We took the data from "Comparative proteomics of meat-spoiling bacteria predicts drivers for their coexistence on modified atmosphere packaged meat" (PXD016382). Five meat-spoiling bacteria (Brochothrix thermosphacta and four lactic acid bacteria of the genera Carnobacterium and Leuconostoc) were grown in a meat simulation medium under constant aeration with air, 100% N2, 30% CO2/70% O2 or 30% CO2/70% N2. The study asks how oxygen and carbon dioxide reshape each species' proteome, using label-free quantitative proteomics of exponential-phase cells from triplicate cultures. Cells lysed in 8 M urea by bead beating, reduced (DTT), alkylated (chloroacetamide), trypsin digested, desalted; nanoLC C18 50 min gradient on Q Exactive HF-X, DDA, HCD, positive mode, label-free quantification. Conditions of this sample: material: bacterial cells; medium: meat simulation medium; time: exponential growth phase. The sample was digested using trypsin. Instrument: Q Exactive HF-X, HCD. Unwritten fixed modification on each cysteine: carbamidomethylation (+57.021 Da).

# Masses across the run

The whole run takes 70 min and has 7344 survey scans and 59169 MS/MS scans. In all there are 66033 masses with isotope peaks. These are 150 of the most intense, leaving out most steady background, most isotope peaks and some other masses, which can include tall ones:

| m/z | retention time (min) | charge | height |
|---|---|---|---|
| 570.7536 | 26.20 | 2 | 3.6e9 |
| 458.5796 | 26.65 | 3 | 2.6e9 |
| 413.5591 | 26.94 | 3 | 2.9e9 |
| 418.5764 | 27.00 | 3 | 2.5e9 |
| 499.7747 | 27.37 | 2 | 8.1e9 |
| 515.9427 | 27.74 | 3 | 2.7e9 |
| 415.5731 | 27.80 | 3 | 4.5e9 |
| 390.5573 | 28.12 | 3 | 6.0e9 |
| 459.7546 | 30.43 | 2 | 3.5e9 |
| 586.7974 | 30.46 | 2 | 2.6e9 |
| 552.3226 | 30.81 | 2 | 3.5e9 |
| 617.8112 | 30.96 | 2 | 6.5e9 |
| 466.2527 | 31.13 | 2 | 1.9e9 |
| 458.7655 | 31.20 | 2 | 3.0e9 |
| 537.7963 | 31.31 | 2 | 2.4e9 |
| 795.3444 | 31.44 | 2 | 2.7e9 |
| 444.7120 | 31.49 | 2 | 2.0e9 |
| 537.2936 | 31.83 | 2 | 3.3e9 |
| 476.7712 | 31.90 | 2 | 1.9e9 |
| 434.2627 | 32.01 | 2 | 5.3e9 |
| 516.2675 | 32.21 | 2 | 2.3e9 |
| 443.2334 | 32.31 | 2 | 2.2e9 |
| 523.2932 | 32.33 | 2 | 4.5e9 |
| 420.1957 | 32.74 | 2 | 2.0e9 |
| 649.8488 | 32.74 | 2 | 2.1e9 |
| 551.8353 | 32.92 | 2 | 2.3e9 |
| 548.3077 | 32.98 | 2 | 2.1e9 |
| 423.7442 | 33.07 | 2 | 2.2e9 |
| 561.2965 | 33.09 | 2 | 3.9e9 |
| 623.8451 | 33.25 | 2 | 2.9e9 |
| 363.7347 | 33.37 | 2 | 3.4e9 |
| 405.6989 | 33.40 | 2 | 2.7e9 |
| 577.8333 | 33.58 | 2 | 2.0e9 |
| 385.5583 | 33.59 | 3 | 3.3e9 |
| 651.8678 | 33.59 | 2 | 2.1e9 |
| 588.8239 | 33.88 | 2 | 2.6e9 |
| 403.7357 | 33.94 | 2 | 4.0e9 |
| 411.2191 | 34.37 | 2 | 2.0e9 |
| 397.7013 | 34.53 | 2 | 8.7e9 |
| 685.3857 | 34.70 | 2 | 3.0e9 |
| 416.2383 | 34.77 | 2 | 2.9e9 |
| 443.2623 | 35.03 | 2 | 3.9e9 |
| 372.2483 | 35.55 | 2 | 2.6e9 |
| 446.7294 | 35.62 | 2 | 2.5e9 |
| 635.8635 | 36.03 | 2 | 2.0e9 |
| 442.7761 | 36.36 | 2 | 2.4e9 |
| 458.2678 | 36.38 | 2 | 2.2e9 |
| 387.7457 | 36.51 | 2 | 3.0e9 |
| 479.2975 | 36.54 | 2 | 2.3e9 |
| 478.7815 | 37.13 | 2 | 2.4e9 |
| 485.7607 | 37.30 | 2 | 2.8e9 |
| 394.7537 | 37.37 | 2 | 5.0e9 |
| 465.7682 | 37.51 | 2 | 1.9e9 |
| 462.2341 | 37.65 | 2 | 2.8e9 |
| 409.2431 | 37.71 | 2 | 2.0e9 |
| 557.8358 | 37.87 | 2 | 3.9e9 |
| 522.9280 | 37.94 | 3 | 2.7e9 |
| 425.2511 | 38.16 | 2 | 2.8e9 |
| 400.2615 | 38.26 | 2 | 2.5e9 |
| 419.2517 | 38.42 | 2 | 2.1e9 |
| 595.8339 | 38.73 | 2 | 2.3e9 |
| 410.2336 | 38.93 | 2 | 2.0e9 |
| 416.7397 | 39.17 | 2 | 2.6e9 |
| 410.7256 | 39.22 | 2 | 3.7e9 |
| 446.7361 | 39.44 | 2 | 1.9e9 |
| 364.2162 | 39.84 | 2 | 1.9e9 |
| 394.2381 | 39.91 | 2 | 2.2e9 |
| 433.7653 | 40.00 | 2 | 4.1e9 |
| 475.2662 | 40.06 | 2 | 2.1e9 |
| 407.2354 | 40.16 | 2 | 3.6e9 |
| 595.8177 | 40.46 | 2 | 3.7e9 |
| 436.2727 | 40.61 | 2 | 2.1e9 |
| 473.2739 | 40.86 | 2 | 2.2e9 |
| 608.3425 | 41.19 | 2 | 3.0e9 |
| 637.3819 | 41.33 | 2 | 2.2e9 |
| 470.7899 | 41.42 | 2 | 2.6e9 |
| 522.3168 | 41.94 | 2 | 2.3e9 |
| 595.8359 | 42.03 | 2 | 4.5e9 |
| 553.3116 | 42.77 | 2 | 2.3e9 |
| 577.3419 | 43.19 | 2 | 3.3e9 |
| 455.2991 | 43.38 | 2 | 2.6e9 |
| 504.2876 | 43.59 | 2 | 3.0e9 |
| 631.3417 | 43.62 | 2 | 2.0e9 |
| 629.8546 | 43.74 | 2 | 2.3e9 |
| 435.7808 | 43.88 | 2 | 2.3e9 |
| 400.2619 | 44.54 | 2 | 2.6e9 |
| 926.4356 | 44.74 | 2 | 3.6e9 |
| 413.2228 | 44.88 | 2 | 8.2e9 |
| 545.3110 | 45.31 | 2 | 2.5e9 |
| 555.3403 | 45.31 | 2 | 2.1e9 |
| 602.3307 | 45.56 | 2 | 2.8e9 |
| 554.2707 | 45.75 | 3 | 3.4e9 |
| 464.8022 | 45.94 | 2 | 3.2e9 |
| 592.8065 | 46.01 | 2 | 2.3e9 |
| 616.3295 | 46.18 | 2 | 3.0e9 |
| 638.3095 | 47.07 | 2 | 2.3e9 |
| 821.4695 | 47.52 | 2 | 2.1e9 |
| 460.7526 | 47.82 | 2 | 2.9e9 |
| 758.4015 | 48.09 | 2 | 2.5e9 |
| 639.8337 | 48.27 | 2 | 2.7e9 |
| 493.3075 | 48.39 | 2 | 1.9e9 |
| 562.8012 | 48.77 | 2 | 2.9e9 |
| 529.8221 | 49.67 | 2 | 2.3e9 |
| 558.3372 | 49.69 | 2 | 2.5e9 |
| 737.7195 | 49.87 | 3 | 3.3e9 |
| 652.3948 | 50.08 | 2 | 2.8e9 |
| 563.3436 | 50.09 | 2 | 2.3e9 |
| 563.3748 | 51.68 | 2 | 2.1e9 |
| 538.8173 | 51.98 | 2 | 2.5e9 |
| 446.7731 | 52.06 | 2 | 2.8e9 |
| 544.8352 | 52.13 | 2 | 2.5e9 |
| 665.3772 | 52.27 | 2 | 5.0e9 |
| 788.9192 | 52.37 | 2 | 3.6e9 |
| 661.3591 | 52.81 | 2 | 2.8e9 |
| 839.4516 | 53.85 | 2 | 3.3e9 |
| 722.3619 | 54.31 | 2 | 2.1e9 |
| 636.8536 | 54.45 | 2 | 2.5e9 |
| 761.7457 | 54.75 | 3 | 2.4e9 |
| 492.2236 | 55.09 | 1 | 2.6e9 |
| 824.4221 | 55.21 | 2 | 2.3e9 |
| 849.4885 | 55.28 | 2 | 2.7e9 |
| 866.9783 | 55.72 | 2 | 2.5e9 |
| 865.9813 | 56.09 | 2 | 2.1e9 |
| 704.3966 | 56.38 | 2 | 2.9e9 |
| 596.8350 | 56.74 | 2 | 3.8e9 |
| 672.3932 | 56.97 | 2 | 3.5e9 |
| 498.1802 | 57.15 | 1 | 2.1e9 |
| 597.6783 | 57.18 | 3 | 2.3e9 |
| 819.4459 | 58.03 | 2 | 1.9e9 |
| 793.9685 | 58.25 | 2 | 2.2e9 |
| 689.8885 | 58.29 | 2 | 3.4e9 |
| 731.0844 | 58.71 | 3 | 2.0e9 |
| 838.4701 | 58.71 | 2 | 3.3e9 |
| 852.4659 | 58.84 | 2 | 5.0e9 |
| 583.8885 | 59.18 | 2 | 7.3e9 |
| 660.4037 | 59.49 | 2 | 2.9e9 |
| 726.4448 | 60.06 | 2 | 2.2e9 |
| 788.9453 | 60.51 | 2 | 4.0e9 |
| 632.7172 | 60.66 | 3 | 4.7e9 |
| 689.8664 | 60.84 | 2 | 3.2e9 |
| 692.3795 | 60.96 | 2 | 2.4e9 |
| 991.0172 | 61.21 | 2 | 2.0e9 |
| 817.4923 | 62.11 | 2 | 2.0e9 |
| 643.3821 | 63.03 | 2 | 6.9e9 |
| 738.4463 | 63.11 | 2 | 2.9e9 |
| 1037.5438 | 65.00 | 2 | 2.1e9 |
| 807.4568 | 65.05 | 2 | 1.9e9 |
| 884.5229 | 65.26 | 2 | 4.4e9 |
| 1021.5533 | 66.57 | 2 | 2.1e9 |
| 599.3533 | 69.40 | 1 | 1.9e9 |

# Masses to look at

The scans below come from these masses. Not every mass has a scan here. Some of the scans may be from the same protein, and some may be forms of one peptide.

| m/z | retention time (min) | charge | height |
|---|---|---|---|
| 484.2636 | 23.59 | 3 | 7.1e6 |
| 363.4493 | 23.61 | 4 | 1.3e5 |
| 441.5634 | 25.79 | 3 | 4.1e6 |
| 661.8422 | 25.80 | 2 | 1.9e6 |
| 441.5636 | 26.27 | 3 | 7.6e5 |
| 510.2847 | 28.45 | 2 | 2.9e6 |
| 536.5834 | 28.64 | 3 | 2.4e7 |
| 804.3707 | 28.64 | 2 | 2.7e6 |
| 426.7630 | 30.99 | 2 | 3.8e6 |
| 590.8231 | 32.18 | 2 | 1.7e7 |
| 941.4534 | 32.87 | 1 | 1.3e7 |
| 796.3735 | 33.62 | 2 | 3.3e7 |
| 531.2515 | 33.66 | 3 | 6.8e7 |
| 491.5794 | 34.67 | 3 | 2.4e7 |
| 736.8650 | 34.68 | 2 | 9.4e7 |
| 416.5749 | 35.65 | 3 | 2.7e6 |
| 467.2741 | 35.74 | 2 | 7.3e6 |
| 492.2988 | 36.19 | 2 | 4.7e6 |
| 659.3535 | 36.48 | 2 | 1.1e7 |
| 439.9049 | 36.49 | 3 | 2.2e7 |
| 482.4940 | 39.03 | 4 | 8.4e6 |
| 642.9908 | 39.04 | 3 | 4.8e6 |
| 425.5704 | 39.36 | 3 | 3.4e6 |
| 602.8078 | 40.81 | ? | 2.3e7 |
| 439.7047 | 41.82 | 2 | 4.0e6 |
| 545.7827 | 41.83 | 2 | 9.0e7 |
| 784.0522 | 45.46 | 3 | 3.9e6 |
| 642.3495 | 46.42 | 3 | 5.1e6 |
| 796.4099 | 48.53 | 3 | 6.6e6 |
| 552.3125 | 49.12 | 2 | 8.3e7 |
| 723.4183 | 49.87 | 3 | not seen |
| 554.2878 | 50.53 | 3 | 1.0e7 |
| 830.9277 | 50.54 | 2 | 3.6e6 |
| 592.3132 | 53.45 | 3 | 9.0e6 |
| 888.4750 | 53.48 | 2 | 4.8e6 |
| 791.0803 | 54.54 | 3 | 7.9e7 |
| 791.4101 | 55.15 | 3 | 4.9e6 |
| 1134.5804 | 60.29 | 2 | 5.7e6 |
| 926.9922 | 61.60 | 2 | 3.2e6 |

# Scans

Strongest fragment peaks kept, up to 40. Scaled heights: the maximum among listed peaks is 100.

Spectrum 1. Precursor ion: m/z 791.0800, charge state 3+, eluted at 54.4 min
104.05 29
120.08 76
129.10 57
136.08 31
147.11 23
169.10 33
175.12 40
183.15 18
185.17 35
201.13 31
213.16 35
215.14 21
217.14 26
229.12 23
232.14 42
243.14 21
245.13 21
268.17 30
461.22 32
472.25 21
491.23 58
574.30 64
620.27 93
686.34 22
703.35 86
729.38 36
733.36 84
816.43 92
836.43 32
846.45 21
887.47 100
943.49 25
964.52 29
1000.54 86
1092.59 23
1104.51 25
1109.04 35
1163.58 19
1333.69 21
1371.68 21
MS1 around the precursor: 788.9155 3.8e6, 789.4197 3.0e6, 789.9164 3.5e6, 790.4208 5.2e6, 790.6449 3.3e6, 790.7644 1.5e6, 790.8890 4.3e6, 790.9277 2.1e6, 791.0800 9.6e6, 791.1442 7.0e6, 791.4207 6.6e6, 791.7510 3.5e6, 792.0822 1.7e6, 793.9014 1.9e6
Fragment ions:
887.47	y8
816.43	y7
703.35	y6
574.30	y5
232.14	y2
175.12	y1
461.22	y4
268.17	int. PAV
104.05	imm. M
1104.51	b10
686.34	b13(2+)
1371.68	b13
Rank 1: LKETTGNNDMPAVIALELNDGR [fairly high, 90%]
Source protein: DUF1846 domain-containing protein (BTBSAS_50129, A0A1D2LNM7)

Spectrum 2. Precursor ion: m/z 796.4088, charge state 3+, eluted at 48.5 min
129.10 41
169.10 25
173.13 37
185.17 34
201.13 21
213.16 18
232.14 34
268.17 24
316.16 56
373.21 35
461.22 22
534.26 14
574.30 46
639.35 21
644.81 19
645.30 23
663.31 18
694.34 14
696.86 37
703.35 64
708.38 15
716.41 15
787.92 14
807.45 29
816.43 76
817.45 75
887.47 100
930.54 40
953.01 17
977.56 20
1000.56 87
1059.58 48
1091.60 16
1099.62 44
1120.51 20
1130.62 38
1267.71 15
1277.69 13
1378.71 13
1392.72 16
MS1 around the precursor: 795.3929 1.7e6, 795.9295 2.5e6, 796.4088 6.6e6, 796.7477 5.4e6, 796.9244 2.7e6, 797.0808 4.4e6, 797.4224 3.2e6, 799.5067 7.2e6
Relative to scan 1, the neutral mass is about 15.99 Da heavier. The peaks in common include scan 1's y2, y4, y5, y6, y7 and y8. Shifted by that mass, divided by the ion's charge: that scan's b10 to 1120.51, b13(2+) to 694.34.
Fragment ions:
887.47	y8
1000.56	y9
816.43	y7
703.35	y6
574.30	y5
1099.62	y10
232.14	y2
169.10	int. PA
268.17	int. PAV
645.30	b12(2+) 13C
461.22	y4
1120.51	b10
644.81	b12(2+)
1267.71	y12
694.34	b13(2+)
Rank 1: LKETTGNNDM(ox)PAVIALELNDGR [fairly high, 90%]
Source protein: DUF1846 domain-containing protein (BTBSAS_50129, A0A1D2LNM7)
Further peaks fit a co-eluting peptide: IVDATNGIVEYQLR (2+), giving b2 213.16, y5 708.38, y6 807.45, y8 977.56, y9 1091.60, y12 1378.71

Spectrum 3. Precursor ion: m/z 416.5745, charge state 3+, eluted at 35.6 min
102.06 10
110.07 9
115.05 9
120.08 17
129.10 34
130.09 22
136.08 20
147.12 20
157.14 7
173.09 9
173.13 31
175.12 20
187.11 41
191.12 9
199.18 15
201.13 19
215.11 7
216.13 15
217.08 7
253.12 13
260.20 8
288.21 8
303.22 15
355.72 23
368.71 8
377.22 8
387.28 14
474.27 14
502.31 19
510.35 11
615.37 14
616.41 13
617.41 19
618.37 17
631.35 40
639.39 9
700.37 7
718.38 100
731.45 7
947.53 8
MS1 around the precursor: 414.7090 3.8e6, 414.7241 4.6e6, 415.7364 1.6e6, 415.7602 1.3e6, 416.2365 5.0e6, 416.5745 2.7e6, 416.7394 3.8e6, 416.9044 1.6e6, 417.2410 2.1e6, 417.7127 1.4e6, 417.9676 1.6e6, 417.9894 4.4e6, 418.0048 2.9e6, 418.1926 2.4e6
Fragment ions:
130.09	y1-NH3
147.12	y1
199.18	a2
616.41	y5
Rank 1: LIM(ox)EEVELKK [low, 60%] or none of these [low, 40%]
Source protein: DUF1846 domain-containing protein (BTBSAS_50129, A0A1D2LNM7), if the peptide is right

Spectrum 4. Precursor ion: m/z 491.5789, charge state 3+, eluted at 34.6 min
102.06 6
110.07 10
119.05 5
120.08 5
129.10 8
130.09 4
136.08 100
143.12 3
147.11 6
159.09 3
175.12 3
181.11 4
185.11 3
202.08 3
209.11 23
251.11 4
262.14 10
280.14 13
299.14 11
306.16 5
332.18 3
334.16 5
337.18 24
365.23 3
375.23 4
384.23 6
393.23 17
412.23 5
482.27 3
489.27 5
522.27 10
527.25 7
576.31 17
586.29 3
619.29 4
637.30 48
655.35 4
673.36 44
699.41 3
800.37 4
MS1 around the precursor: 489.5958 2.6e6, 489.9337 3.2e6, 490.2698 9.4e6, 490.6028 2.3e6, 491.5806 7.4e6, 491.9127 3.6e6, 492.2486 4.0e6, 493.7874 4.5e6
Fragment ions:
136.08	imm. Y
637.30	b6
673.36	y6
337.18	y6(2+)
209.11	b2
393.23	b4
576.31	y5
280.14	b3
299.14	int. PSN
110.07	imm. H
262.14	y2
522.27	b5
129.10	y1-H2O
527.25	int. PSNID
147.11	y1
102.06	imm. E
489.27	y4
412.23	int. PSNI
619.29	b6-H2O
800.37	b7
655.35	y6-H2O
130.09	y1-NH3
181.11	a2
375.23	y3
365.23	a4
202.08	int. SN
Rank 1: HAAIEDYPSNIDK [high, 99%]
Source protein: DUF1846 domain-containing protein (BTBSAS_50129, A0A1D2LNM7)

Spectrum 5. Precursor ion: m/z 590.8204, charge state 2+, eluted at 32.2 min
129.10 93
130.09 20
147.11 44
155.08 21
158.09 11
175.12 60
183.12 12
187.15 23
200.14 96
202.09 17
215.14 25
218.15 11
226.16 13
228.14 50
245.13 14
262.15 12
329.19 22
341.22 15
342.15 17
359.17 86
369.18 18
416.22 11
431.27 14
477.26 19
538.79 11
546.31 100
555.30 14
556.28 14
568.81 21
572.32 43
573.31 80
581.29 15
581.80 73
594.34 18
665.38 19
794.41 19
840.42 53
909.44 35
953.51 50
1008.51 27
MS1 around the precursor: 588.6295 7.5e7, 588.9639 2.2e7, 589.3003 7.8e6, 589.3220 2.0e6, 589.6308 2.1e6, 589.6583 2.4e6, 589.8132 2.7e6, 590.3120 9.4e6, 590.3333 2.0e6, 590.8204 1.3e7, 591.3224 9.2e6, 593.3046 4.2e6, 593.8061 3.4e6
Fragment ions:
200.14	a2
129.10	y1-H2O
840.42	y7
953.51	y8
228.14	b2
147.11	y1
130.09	y1-NH3
477.26	y8(2+)
341.22	b3
218.15	y2
Rank 1: NLLSKDEYAK [fairly high, 90%]
Source protein: CYTH domain-containing protein (CNY62_03085, A0A291KED7)

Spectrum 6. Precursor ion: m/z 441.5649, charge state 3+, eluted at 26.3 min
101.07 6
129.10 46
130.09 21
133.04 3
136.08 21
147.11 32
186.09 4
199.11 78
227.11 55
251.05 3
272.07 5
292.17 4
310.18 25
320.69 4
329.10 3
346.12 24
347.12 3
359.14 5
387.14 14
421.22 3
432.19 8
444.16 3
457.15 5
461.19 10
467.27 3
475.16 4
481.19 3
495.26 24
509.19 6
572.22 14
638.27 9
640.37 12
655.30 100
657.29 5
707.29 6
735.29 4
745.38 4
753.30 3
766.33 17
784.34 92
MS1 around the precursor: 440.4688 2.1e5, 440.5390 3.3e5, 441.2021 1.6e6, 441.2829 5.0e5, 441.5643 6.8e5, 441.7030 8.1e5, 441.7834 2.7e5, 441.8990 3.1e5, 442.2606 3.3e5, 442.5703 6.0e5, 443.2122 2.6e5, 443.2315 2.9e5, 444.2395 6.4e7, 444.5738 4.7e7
Fragment ions:
147.11	y1
136.08	imm. Y
130.09	y1-NH3
745.38	y7
Rank 1: KAYSQPDGSEIK [low, 60%] or none of these [low, 40%]
Source protein: Fructose-1,6-bisphosphatase class 3 (fbp, A0A1D2LZ08), if the peptide is right

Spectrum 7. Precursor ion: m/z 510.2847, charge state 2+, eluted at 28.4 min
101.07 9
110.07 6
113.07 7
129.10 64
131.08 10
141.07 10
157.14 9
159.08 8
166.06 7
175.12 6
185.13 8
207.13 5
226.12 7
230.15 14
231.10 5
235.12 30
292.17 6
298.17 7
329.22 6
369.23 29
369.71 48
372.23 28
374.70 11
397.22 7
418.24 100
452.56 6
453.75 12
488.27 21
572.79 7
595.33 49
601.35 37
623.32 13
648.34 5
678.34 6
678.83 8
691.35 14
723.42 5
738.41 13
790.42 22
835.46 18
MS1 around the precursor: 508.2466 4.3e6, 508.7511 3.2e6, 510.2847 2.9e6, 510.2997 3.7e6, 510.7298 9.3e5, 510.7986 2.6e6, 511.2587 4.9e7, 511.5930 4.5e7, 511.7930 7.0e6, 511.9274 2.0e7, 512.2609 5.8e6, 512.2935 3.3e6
Fragment ions:
129.10	y1-H2O
372.23	y3
790.42	y7
691.35	y6
230.15	b2
101.07	imm. Q
329.22	b3
648.34	b6
Rank 1: TKVGFDPQK [fairly high, 90%]
Source protein: DUF1846 domain-containing protein (BTBSAS_50129, A0A1D2LNM7)

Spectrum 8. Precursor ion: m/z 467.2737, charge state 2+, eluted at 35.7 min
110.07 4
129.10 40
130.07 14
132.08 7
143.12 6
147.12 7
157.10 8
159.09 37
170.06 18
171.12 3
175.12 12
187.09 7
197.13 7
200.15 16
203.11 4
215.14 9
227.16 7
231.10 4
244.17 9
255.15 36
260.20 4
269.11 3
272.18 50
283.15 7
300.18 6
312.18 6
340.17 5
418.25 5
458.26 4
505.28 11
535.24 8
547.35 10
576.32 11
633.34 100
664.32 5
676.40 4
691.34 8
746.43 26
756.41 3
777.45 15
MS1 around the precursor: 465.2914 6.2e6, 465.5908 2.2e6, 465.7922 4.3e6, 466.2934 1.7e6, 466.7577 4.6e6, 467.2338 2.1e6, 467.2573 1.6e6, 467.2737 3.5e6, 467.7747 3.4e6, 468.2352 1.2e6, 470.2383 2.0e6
Fragment ions:
129.10	a2
777.45	y7
547.35	y5
157.10	b2
147.12	y1
676.40	y6
260.20	y2
Rank 1: GVTESSIIK [high, 99%]
Source protein: tRNA (guanine-N(1)-)-methyltransferase (trmD, A0A1D2LVN2)
Further peaks fit a co-eluting peptide: WLGASATAR (2+), giving y1 175.12, b2 300.18, y4 418.25, y5 505.28, y6 576.32, y7 633.34, y8 746.43

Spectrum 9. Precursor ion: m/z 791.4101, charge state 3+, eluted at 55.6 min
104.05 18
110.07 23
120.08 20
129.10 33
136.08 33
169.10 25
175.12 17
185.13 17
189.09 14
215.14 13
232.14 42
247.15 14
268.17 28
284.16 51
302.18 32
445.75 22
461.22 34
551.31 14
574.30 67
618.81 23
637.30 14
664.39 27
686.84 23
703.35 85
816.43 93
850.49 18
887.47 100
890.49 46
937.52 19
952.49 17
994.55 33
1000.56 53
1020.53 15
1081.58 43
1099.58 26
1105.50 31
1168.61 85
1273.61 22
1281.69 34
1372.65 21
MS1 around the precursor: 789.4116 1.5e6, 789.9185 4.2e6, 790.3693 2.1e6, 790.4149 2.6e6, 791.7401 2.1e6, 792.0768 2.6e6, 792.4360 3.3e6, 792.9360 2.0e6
Fragment ions:
887.47	y8
816.43	y7
703.35	y6
574.30	y5
1000.56	y9
232.14	y2
461.22	y4
1105.50	b10
268.17	int. PAV
169.10	int. PA
686.84	b13(2+)
1372.65	b13
104.05	imm. M
175.12	y1
185.13	int. IA
637.30	b12(2+)
Rank 1: LKETTGNN(deam)DMPAVIALELNDGR [low, 40%] or LKETTGN(deam)NDMPAVIALELNDGR [low, 40%] or none of these [very low, 20%]
Source protein: DUF1846 domain-containing protein (BTBSAS_50129, A0A1D2LNM7)

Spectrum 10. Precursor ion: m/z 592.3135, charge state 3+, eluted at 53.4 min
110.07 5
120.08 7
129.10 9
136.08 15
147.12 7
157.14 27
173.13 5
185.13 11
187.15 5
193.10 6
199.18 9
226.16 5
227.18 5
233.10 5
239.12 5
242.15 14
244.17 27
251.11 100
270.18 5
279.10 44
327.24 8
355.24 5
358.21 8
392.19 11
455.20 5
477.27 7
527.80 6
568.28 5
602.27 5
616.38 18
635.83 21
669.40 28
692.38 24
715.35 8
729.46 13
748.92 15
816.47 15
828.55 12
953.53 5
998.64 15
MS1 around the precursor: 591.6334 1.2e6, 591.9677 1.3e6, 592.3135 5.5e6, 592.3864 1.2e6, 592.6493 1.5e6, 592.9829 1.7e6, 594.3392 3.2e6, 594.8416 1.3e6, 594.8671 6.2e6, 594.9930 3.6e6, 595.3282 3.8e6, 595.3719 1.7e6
Fragment ions:
251.11	a2
279.10	b2
669.40	y6
244.17	y2
692.38	y12(2+)
635.83	y11(2+)
748.92	y13(2+)
136.08	imm. Y
816.47	y7
392.19	b3
199.18	int. LL-CO
129.10	y1-H2O
358.21	y3
477.27	y8(2+)
147.12	y1
120.08	imm. F
527.80	y9(2+)
226.16	y2-H2O
239.12	int. TH
953.53	y8
110.07	imm. H
227.18	int. LL
455.20	int. TDTH
Rank 1: DYLLTDTHFPTINPK [high, 99%]
Source protein: Fructose-1,6-bisphosphatase class 3 (fbp, A0A1D2LZ08)

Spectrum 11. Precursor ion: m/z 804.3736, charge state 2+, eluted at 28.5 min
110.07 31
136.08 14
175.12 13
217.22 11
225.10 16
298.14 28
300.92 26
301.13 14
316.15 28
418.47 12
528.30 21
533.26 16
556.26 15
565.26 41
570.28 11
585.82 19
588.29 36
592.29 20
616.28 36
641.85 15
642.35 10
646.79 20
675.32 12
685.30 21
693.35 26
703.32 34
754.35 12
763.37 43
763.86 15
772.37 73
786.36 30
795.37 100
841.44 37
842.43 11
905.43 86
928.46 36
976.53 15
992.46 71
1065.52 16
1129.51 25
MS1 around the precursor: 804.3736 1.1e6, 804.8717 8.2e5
Fragment ions:
795.37	precursor-H2O(2+)
905.43	y8
772.37	precursor-CH4SO(2+)
992.46	y9
565.26	y10(2+)
928.46	y9-CH4SO
616.28	b5
703.32	b6
110.07	imm. H
316.15	b3
298.14	b3-H2O
1129.51	y10
528.30	y5-CH4SO
685.30	b6-H2O
592.29	y5
646.79	y11(2+)
225.10	int. HS
533.26	y10-CH4SO(2+)
1065.52	y10-CH4SO
556.26	y10-H2O(2+)
301.13	int. YH
136.08	imm. Y
175.12	y1
Rank 1: ESVYHSPTDM(ox)GVNR [fairly high, 90%]
Source protein: DUF1846 domain-containing protein (BTBSAS_50129, A0A1D2LNM7)

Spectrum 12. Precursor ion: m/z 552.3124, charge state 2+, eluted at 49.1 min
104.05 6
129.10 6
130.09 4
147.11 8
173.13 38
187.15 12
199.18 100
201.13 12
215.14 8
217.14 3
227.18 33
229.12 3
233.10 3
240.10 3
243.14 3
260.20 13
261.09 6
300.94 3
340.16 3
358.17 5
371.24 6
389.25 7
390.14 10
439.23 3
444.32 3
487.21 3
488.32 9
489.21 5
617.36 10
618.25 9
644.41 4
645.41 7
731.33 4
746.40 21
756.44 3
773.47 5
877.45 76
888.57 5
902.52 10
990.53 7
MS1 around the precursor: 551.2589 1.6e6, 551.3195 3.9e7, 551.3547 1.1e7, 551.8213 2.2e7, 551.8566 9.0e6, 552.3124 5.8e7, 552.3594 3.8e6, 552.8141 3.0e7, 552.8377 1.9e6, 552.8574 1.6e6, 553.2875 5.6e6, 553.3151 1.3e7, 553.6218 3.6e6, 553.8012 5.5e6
Fragment ions:
199.18	a2
877.45	y7
227.18	b2
746.40	y6
260.20	y2
201.13	int. EV-CO
617.36	y5
390.14	int. MEE
488.32	y4
147.11	y1
215.14	int. EL-CO
990.53	y8
389.25	y3
129.10	y1-H2O
261.09	int. ME
104.05	imm. M
371.24	y3-H2O
489.21	int. MEEV
358.17	int. EEV
130.09	y1-NH3
233.10	int. ME-CO
229.12	int. EV
487.21	int. EEVE
340.16	int. EEV-H2O
439.23	y7(2+)
243.14	int. EL
Rank 1: LIMEEVELK [high, 99%]
Source protein: DUF1846 domain-containing protein (BTBSAS_50129, A0A1D2LNM7)

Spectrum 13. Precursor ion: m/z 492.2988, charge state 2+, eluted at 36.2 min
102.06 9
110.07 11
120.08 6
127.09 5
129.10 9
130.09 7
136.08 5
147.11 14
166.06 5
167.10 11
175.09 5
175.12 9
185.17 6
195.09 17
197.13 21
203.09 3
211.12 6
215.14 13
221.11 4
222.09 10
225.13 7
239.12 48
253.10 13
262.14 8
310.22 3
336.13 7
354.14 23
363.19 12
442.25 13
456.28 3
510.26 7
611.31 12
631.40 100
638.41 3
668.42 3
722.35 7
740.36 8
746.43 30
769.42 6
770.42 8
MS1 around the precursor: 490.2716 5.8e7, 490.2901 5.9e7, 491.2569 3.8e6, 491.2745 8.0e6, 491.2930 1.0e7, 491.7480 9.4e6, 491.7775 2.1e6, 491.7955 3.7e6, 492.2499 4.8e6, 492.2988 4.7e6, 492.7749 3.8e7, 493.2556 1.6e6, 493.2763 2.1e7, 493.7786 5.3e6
Fragment ions:
147.11	y1
110.07	imm. H
130.09	y1-NH3
175.09	a2
203.09	b2
668.42	y6
Rank 1: AMLAHSIIK [fairly high, 90%]
Source protein: 1-deoxy-D-xylulose 5-phosphate reductoisomerase (dxr, A0A2X0S552)

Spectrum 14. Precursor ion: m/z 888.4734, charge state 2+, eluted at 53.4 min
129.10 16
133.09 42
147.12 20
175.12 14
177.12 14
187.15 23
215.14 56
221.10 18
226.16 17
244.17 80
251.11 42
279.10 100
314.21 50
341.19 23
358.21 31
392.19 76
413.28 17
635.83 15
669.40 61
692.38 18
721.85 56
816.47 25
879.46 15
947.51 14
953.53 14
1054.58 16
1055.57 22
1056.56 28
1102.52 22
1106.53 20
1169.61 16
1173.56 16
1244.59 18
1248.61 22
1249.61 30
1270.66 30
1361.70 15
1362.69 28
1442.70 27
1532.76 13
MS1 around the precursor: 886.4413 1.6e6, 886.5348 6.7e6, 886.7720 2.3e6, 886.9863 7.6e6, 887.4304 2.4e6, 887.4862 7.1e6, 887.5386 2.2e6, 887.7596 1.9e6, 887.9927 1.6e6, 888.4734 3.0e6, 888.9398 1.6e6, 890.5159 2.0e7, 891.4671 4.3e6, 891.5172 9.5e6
Fragment ions:
279.10	b2
244.17	y2
392.19	b3
669.40	y6
215.14	int. LT
251.11	a2
358.21	y3
1270.66	y11
816.47	y7
341.19	y3-NH3
187.15	int. LT-CO
147.12	y1
1106.53	b9
692.38	y12(2+)
226.16	y2-H2O
129.10	y1-H2O
1054.58	y9
1169.61	y10
879.46	precursor-NH3(2+)
635.83	y11(2+)
953.53	y8
Rank 1: DYLLTDTHFPTINPK selected as M+1 [high, 99%]
Source protein: Fructose-1,6-bisphosphatase class 3 (fbp, A0A1D2LZ08)

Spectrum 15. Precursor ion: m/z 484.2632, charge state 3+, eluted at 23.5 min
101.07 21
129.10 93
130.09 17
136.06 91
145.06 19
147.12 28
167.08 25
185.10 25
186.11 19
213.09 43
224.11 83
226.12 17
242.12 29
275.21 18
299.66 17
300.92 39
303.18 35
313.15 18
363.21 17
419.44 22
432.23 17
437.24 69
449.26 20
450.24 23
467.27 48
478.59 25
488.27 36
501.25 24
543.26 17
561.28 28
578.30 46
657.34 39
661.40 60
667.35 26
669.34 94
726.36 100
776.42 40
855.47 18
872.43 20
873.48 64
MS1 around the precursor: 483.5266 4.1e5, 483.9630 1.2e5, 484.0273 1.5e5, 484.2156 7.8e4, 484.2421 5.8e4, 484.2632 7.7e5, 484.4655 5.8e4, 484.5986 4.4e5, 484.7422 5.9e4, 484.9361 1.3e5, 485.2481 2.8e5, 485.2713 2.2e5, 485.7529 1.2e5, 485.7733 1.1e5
Fragment ions:
129.10	y1-H2O
437.24	y8(2+)
873.48	y8
661.40	y6
578.30	b5
776.42	y7
657.34	b6-H2O
561.28	b5-NH3
147.12	y1
478.59	precursor-NH3(3+)
450.24	b4
101.07	imm. Q
855.47	y8-H2O
275.21	y2
313.15	int. SQP
130.09	y1-NH3
363.21	b3
432.23	b4-H2O
Rank 1: KAYSQPDGSEIKK [high, 99%]
Source protein: Fructose-1,6-bisphosphatase class 3 (fbp, A0A1D2LZ08)

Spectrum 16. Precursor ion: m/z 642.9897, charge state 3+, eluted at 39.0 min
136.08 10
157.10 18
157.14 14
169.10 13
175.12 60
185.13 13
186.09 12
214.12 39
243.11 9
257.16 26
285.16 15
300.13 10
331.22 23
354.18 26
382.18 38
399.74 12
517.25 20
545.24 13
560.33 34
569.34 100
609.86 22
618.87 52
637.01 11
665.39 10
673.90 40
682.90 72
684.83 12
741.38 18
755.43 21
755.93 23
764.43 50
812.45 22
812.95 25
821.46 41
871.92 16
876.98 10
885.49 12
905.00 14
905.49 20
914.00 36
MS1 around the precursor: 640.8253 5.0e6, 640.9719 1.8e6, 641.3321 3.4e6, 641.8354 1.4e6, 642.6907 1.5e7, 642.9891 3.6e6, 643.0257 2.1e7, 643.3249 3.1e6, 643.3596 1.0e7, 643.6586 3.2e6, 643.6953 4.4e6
Fragment ions:
175.12	y1
741.38	y12(2+)
871.92	y14(2+)
157.14	a2
185.13	b2
684.83	y11(2+)
136.08	imm. Y
Rank 1: LATCLNQLYHESHQGR [fairly high, 90%]
Source protein: DUF1846 domain-containing protein (BTBSAS_50129, A0A1D2LNM7)

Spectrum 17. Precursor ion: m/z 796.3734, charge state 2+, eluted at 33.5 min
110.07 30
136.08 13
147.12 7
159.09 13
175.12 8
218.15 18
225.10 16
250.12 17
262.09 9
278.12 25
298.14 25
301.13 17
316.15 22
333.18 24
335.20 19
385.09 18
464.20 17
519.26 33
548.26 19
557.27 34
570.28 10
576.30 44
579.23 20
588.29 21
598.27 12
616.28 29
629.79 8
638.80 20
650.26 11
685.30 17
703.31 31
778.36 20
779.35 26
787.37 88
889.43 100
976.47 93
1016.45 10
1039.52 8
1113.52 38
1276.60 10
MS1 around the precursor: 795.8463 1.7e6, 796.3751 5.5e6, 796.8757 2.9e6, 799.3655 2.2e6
Compared with scan 11, this peptide measures about 16.00 Da lighter. Shared peaks include that scan's b3, b5, b6 and y1. Moved by the same mass, divided by the ion's charge: that scan's y5 to 576.30, y8 to 889.43, y9 to 976.47, y10 to 1113.52, y10(2+) to 557.27.
Fragment ions:
889.43	y8
976.47	y9
787.37	precursor-H2O(2+)
576.30	y5
1113.52	y10
557.27	y10(2+)
703.31	b6
110.07	imm. H
616.28	b5
298.14	b3-H2O
316.15	b3
588.29	a5
638.80	y11(2+)
548.26	y10-H2O(2+)
685.30	b6-H2O
301.13	int. YH
225.10	int. HS
136.08	imm. Y
598.27	b5-H2O
1016.45	b9
1276.60	y11
175.12	y1
629.79	y11-H2O(2+)
Rank 1: ESVYHSPTDMGVNR [fairly high, 90%]
Source protein: DUF1846 domain-containing protein (BTBSAS_50129, A0A1D2LNM7)

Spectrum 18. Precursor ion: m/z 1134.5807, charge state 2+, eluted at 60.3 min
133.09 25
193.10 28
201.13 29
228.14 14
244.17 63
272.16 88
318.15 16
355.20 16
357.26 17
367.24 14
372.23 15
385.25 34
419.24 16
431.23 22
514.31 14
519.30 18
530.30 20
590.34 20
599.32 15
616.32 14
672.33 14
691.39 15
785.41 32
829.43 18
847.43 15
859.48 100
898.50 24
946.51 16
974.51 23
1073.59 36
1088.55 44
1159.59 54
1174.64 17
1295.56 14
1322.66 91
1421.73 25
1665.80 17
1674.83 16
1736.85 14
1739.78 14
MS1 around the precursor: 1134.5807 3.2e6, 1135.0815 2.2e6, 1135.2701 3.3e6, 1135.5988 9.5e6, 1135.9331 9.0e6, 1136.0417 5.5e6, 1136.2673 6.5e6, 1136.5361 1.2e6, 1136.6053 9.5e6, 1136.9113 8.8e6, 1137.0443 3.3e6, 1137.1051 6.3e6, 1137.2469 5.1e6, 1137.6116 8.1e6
Fragment ions:
859.48	y8
1322.66	y12
272.16	b3
244.17	y2
1159.59	y11
1088.55	y10
385.25	b4
201.13	b2
1421.73	y13
974.51	y9
590.34	y5
519.30	y4
1665.80	y15
357.26	a4
946.51	b9
355.20	y3-NH3
847.43	b8
372.23	y3
691.39	y6
1736.85	y16
616.32	int. PATAFQ
514.31	b5-H2O
367.24	b4-H2O
Rank 1: SLAIFADEVYANDPATAFQPK [high, 99%]
Source protein: Fructose-1,6-bisphosphatase class 3 (fbp, A0A1D2LZ08)

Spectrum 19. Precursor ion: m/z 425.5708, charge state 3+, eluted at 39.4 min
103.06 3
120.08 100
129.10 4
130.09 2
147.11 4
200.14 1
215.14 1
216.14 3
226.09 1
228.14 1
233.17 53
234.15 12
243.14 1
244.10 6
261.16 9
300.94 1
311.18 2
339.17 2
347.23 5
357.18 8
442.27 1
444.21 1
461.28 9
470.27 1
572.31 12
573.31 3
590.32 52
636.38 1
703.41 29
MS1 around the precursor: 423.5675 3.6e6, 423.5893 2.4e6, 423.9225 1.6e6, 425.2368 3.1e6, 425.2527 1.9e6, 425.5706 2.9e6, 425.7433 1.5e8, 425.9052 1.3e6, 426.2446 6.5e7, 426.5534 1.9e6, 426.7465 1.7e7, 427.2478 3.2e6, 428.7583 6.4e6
Fragment ions: nothing assigned
Rank 1: not identified

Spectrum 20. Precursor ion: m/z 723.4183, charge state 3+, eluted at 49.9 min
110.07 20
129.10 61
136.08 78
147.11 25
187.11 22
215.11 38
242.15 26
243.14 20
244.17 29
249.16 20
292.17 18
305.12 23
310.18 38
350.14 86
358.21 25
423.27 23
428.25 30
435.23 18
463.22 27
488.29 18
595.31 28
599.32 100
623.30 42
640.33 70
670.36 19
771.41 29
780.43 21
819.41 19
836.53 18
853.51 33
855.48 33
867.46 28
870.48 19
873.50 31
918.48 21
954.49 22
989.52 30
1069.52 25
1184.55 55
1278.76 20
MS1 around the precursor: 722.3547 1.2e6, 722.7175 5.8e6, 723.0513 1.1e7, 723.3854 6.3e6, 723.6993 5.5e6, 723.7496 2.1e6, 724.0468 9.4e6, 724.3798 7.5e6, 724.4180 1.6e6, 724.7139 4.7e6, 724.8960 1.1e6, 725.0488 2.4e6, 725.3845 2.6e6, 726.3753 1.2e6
Fragment ions:
599.32	y7
350.14	b3
136.08	imm. Y
129.10	y1-H2O
853.51	y18(2+)
428.25	int. PTTK
771.41	y9
463.22	b4
147.11	y1
187.11	y2-NH3
1278.76	y14
670.36	y8
870.48	y10
435.23	a4
Rank 1: N(deam)AYIPTTKPIVVVTAPGPGSGK [fairly high, 90%]
Source protein: DUF1846 domain-containing protein (BTBSAS_50129, A0A1D2LNM7)

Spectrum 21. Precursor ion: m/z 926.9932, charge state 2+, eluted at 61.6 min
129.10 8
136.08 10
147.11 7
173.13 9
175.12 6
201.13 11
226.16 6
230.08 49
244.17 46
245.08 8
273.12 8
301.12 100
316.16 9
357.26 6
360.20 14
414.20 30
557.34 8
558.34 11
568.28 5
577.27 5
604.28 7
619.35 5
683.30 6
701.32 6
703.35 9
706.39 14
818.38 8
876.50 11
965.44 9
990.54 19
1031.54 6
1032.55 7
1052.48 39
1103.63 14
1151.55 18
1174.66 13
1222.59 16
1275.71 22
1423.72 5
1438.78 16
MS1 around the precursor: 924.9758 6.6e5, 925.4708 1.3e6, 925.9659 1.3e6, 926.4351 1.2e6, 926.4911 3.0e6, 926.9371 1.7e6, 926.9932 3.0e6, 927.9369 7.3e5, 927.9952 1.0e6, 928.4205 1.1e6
Fragment ions: nothing assigned
Rank 1: no peptide assigned

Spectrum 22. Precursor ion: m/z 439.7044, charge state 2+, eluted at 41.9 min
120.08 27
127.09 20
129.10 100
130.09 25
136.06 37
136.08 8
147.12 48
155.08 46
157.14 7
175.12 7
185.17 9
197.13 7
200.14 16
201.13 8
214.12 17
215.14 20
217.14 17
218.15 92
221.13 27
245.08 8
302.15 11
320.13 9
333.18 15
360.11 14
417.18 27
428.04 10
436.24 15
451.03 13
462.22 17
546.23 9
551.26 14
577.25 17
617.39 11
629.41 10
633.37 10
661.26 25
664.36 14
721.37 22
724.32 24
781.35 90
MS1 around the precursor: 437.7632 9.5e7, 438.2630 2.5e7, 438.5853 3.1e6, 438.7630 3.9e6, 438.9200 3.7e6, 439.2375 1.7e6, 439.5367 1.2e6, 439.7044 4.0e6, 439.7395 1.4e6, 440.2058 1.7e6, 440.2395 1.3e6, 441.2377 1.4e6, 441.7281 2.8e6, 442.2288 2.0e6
Fragment ions:
129.10	y1-H2O
218.15	y2
781.35	y7
147.12	y1
155.08	b2
417.18	b4
120.08	imm. F
130.09	y1-NH3
661.26	b6
724.32	y6
127.09	a2
577.25	y5
462.22	y4
200.14	y2-H2O
333.18	y3
360.11	int. DED
302.15	b3
546.23	b5
320.13	int. GFD
245.08	int. DE
201.13	y2-NH3
Rank 1: PGFDEDAK [high, 99%]
Source protein: DUF1846 domain-containing protein (BTBSAS_50129, A0A1D2LNM7)

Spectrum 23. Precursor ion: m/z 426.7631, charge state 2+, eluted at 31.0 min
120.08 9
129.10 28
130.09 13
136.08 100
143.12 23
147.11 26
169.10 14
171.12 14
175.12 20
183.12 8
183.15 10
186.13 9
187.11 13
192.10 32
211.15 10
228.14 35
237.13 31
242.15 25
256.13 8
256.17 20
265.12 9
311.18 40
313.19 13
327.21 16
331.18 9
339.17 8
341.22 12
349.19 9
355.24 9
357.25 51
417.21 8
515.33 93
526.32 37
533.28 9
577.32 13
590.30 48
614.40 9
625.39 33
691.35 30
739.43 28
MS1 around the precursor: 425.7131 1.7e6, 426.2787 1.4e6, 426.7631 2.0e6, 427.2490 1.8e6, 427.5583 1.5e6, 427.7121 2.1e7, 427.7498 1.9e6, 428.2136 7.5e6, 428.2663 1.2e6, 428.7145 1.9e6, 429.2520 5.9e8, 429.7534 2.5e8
Fragment ions:
526.32	y4
228.14	b2
625.39	y5
739.43	y6
175.12	y1
327.21	b3
313.19	y5(2+)
Rank 1: INVTIHR [fairly high, 85%] or none of these [very low, 15%]
Source protein: 1-deoxy-D-xylulose 5-phosphate reductoisomerase (dxr, A0A2X0S552)

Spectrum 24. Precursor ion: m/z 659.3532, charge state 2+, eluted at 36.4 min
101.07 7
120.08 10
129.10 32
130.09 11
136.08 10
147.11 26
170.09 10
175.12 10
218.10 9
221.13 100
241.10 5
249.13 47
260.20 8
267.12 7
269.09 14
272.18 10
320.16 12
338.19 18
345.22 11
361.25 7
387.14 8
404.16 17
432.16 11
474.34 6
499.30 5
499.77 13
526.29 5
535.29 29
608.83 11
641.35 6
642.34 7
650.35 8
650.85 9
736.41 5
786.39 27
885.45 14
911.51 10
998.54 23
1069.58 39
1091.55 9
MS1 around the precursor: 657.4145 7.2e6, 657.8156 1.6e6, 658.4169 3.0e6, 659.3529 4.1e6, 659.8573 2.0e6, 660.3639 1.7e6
Fragment ions:
221.13	a2
249.13	b2
1069.58	y10
129.10	y1-H2O
535.29	y10(2+)
147.11	y1
998.54	y9
499.77	y9(2+)
320.16	b3
608.83	y11(2+)
130.09	y1-NH3
911.51	y8
120.08	imm. F
650.85	precursor-H2O(2+) 13C
260.20	y2
650.35	precursor-H2O(2+)
361.25	y3
474.34	y4
526.29	y10-H2O(2+)
Rank 1: TFASGNHELTLK [high, 99%]
Source protein: CYTH domain-containing protein (CNY62_03085, A0A291KED7)

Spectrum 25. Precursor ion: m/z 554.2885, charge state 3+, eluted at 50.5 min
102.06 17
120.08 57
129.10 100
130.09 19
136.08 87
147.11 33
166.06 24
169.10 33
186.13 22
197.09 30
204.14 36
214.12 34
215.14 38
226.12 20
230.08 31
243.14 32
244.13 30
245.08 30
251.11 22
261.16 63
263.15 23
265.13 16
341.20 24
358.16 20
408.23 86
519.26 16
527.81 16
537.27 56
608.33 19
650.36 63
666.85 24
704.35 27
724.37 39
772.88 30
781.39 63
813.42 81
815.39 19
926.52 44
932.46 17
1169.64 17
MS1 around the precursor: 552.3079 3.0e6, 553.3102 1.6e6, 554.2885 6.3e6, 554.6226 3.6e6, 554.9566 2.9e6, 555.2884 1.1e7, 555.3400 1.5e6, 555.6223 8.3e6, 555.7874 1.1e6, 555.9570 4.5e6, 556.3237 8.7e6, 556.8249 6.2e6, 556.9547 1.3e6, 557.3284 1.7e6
Fragment ions:
129.10	y1-H2O
136.08	imm. Y
408.23	y4
813.42	y7
650.36	y6
781.39	y13(2+)
261.16	y3
120.08	imm. F
537.27	y5
926.52	y8
724.37	y12(2+)
204.14	y2
214.12	b2
147.11	y1
230.08	int. ND
197.09	b2-NH3
244.13	y3-NH3
772.88	y13-NH3(2+)
666.85	y11(2+)
186.13	a2
130.09	y1-NH3
1169.64	y10
102.06	imm. E
527.81	y9(2+)
519.26	y5-H2O
Rank 1: VNDYDKLYLEFGGK [high, 99%]
Source protein: DUF1846 domain-containing protein (BTBSAS_50129, A0A1D2LNM7)
Further peaks fit a co-eluting peptide: IEDELEDLAEYHGK (3+), giving b2 243.14, y3 341.20, b3 358.16, y6 704.35, y8 932.46

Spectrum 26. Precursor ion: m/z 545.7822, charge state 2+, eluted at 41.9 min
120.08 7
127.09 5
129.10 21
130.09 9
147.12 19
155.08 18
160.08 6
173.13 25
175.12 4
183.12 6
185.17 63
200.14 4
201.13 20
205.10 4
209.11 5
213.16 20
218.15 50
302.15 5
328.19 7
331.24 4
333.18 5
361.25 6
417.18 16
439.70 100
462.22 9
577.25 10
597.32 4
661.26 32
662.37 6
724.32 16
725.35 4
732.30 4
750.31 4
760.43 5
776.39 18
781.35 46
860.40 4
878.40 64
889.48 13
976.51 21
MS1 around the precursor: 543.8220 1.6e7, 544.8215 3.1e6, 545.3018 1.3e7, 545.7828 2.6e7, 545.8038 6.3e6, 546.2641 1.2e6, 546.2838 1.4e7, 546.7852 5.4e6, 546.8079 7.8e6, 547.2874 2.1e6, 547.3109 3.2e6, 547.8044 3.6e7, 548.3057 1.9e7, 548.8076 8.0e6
Against scan 22, this peptide measures about 212.16 Da heavier. The two peak together, so the shorter may have broken off the longer in the ion source. Recurring here: scan 22's y1, y2, y3, y4, y5, y6 and y7.
Fragment ions:
439.70	y8(2+)
878.40	y8
185.17	a2
218.15	y2
781.35	y7
661.26	int. PGFDED
129.10	y1-H2O
201.13	y2-NH3
213.16	b2
147.12	y1
155.08	int. PG
724.32	y6
417.18	int. PGFD
577.25	y5
462.22	y4
130.09	y1-NH3
120.08	imm. F
302.15	int. PGF
127.09	int. PG-CO
333.18	y3
200.14	y2-H2O
Rank 1: VLPGFDEDAK [high, 99%]
Source protein: DUF1846 domain-containing protein (BTBSAS_50129, A0A1D2LNM7)
Further peaks fit a co-eluting peptide: ISLNDADTLK (2+), giving y3 361.25, y7 776.39, y8 889.48, y9 976.51

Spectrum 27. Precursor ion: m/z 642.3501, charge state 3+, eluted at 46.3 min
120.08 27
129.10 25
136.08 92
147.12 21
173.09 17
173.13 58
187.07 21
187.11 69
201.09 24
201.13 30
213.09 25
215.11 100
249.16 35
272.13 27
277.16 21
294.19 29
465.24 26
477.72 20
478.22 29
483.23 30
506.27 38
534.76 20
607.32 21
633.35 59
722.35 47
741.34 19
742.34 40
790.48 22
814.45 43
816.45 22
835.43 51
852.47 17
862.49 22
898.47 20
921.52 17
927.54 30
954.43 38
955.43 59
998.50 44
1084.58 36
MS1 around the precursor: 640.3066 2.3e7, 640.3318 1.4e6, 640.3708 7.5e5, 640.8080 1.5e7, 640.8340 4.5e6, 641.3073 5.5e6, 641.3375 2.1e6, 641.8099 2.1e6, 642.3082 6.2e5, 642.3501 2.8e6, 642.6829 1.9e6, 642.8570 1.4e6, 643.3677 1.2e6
Fragment ions:
136.08	imm. Y
835.43	y7
722.35	y6
998.50	y8
814.45	b7
506.27	y4
927.54	b8
294.19	y2
120.08	imm. F
129.10	y1-H2O
607.32	y5
147.12	y1
277.16	y2-NH3
Rank 1: KQITQTNIYLDTPDFK [fairly high, 90%]
Source protein: CYTH domain-containing protein (CNY62_03085, A0A291KED7)

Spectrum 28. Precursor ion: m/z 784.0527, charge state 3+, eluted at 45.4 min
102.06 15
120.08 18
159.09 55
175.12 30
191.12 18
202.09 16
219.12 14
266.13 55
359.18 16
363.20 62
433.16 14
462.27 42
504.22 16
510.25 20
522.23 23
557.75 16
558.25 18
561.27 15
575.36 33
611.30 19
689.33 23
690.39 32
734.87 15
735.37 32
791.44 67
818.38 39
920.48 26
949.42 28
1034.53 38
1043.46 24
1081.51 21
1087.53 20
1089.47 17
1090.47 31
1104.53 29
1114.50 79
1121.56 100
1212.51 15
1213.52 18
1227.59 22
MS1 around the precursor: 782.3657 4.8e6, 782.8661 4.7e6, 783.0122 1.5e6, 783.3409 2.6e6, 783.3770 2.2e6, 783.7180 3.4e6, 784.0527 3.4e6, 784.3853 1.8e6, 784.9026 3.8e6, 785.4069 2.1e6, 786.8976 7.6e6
Fragment ions:
1121.56	y10
1114.50	b10
791.44	y7
363.20	y3
266.13	b2
462.27	y4
1034.53	y9
575.36	y5
690.39	y6
175.12	y1
1104.53	y10-NH3
920.48	y8
1043.46	b9
522.23	b9(2+)
1227.59	b11
510.25	b4
611.30	b5
120.08	imm. F
558.25	b10(2+) 13C
557.75	b10(2+)
202.09	int. SN
102.06	imm. E
433.16	int. STED
Rank 1: HQPFTSTEDAISNETDIVSTR selected as M+2 [high, 99%]
Source protein: Fructose-1,6-bisphosphatase class 3 (fbp, A0A1D2LZ08)

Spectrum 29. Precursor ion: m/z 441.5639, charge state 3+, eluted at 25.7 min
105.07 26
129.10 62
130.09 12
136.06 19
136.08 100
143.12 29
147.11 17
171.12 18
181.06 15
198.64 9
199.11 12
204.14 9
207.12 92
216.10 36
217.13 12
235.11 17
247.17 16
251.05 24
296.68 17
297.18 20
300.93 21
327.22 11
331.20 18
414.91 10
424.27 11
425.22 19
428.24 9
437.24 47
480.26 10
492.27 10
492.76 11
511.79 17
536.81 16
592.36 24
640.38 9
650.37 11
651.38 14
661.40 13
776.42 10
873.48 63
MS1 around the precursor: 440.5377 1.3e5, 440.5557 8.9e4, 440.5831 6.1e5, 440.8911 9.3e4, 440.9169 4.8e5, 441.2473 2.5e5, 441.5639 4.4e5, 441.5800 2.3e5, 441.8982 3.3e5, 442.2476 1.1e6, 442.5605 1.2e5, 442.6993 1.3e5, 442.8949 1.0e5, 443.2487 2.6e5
Relative to scan 15, the neutral mass is about 128.10 Da lighter. Recurring here: that scan's y1, y6, y7, y8 and y8(2+). Shifted by that mass: that scan's b3 to 235.11 (b2 here).
Fragment ions:
136.08	imm. Y
207.12	a2
873.48	y8
129.10	y1-H2O
437.24	y8(2+)
216.10	int. SQ
331.20	y6(2+)
235.11	b2
147.11	y1
661.40	y6
130.09	y1-NH3
492.76	y9-NH3(2+)
492.27	y9-H2O(2+)
776.42	y7
428.24	y8-H2O(2+)
Rank 1: AYSQPDGSEIKK [fairly high, 90%]
Source protein: Fructose-1,6-bisphosphatase class 3 (fbp, A0A1D2LZ08)

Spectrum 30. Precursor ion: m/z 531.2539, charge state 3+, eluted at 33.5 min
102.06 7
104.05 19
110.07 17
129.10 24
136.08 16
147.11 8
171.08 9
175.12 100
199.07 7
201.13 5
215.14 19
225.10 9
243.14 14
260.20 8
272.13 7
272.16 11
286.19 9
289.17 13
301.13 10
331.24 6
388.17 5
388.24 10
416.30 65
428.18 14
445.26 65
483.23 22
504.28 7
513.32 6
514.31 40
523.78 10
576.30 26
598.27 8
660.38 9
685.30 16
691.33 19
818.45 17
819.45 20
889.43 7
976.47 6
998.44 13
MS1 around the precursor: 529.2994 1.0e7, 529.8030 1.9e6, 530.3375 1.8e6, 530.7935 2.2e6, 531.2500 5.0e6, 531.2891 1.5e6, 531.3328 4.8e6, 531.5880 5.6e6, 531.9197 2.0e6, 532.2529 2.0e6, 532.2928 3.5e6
The same neutral mass as scan 17, at another charge and at about the same time. Shared peaks include scan 17's y1, y5, y8 and y9.
Fragment ions:
175.12	y1
445.26	y4
576.30	y5
691.33	y6
104.05	imm. M
110.07	imm. H
685.30	b6-H2O
136.08	imm. Y
289.17	y2
998.44	b9-H2O
388.24	y3
301.13	int. YH
225.10	int. HS
598.27	b5-H2O
102.06	a1
199.07	b2-H2O
889.43	y8
976.47	y9
388.17	int. YHS
Rank 1: ESVYHSPTDMGVNR [high, 99%]
Source protein: DUF1846 domain-containing protein (BTBSAS_50129, A0A1D2LNM7)

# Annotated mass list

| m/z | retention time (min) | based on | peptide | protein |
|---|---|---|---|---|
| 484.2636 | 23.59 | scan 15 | KAYSQPDGSEIKK | fbp |
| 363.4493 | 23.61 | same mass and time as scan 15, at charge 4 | KAYSQPDGSEIKK | fbp |
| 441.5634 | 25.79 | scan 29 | AYSQPDGSEIKK | fbp |
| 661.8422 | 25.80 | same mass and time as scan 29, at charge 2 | AYSQPDGSEIKK | fbp |
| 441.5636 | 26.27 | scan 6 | KAYSQPDGSEIK (uncertain) | fbp, if the peptide is right |
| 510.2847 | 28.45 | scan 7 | TKVGFDPQK | DUF1846 domain-containing protein (A0A1D2LNM7) |
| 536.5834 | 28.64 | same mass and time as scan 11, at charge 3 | ESVYHSPTDM(ox)GVNR | DUF1846 domain-containing protein (A0A1D2LNM7) |
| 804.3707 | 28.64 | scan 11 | ESVYHSPTDM(ox)GVNR | DUF1846 domain-containing protein (A0A1D2LNM7) |
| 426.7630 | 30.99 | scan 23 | INVTIHR | dxr |
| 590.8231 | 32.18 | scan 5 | NLLSKDEYAK | CYTH domain-containing protein (A0A291KED7) |
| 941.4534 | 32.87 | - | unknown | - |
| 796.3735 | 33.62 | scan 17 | ESVYHSPTDMGVNR | DUF1846 domain-containing protein (A0A1D2LNM7) |
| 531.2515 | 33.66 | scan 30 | ESVYHSPTDMGVNR | DUF1846 domain-containing protein (A0A1D2LNM7) |
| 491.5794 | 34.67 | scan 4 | HAAIEDYPSNIDK | DUF1846 domain-containing protein (A0A1D2LNM7) |
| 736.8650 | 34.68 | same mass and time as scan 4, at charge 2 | HAAIEDYPSNIDK | DUF1846 domain-containing protein (A0A1D2LNM7) |
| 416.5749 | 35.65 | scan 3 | LIM(ox)EEVELKK (uncertain) | DUF1846 domain-containing protein (A0A1D2LNM7), if the peptide is right |
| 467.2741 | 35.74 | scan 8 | GVTESSIIK | trmD |
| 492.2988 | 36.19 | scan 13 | AMLAHSIIK | dxr |
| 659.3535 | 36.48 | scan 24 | TFASGNHELTLK | CYTH domain-containing protein (A0A291KED7) |
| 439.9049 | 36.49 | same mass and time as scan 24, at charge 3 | TFASGNHELTLK | CYTH domain-containing protein (A0A291KED7) |
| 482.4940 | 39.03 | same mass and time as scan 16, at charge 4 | LATCLNQLYHESHQGR | DUF1846 domain-containing protein (A0A1D2LNM7) |
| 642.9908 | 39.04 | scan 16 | LATCLNQLYHESHQGR | DUF1846 domain-containing protein (A0A1D2LNM7) |
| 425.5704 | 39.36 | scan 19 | unknown | - |
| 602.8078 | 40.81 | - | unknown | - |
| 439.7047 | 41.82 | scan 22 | PGFDEDAK | DUF1846 domain-containing protein (A0A1D2LNM7) |
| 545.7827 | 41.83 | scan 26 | VLPGFDEDAK | DUF1846 domain-containing protein (A0A1D2LNM7) |
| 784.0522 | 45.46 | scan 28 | HQPFTSTEDAISNETDIVSTR selected as M+2 | fbp |
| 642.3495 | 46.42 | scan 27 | KQITQTNIYLDTPDFK | CYTH domain-containing protein (A0A291KED7) |
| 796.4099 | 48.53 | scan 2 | LKETTGNNDM(ox)PAVIALELNDGR | DUF1846 domain-containing protein (A0A1D2LNM7) |
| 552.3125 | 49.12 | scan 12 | LIMEEVELK | DUF1846 domain-containing protein (A0A1D2LNM7) |
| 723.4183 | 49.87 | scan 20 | N(deam)AYIPTTKPIVVVTAPGPGSGK | DUF1846 domain-containing protein (A0A1D2LNM7) |
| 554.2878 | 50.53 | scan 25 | VNDYDKLYLEFGGK | DUF1846 domain-containing protein (A0A1D2LNM7) |
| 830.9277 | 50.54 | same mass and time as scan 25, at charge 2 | VNDYDKLYLEFGGK | DUF1846 domain-containing protein (A0A1D2LNM7) |
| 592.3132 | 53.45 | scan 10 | DYLLTDTHFPTINPK | fbp |
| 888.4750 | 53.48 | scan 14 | DYLLTDTHFPTINPK selected as M+1 | fbp |
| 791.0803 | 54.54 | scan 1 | LKETTGNNDMPAVIALELNDGR | DUF1846 domain-containing protein (A0A1D2LNM7) |
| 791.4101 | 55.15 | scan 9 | LKETTGNN(deam)DMPAVIALELNDGR (site uncertain) | DUF1846 domain-containing protein (A0A1D2LNM7) |
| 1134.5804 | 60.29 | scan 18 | SLAIFADEVYANDPATAFQPK | fbp |
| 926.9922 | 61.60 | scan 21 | unknown | - |

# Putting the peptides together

- Scans 1, 2, 4, 7, 9, 11, 12, 16, 17, 20, 22, 25, 26 and 30: 10 peptides of DUF1846 domain-containing protein (BTBSAS_50129, A0A1D2LNM7). These scans cover residues 2-10, 23-36, 46-55, 139-151, 161-198, 272-285, 330-338 and 355-376 of its 502 residues. Scan 3 may belong here too.
- Scans 5, 24 and 27: 3 peptides of CYTH domain-containing protein (CNY62_03085, A0A291KED7). These scans cover residues 10-19, 30-45 and 57-68 of its 193 residues.
- Scans 10, 14, 15, 18, 28 and 29: 5 peptides of Fructose-1,6-bisphosphatase class 3 (fbp, A0A1D2LZ08). These scans cover residues 269-289, 353-367, 453-465 and 591-611 of its 656 residues. Scan 6 may belong here too.
- Scans 13 and 23: 2 peptides of 1-deoxy-D-xylulose 5-phosphate reductoisomerase (dxr, A0A2X0S552). These scans cover residues 231-237 and 349-357 of its 379 residues.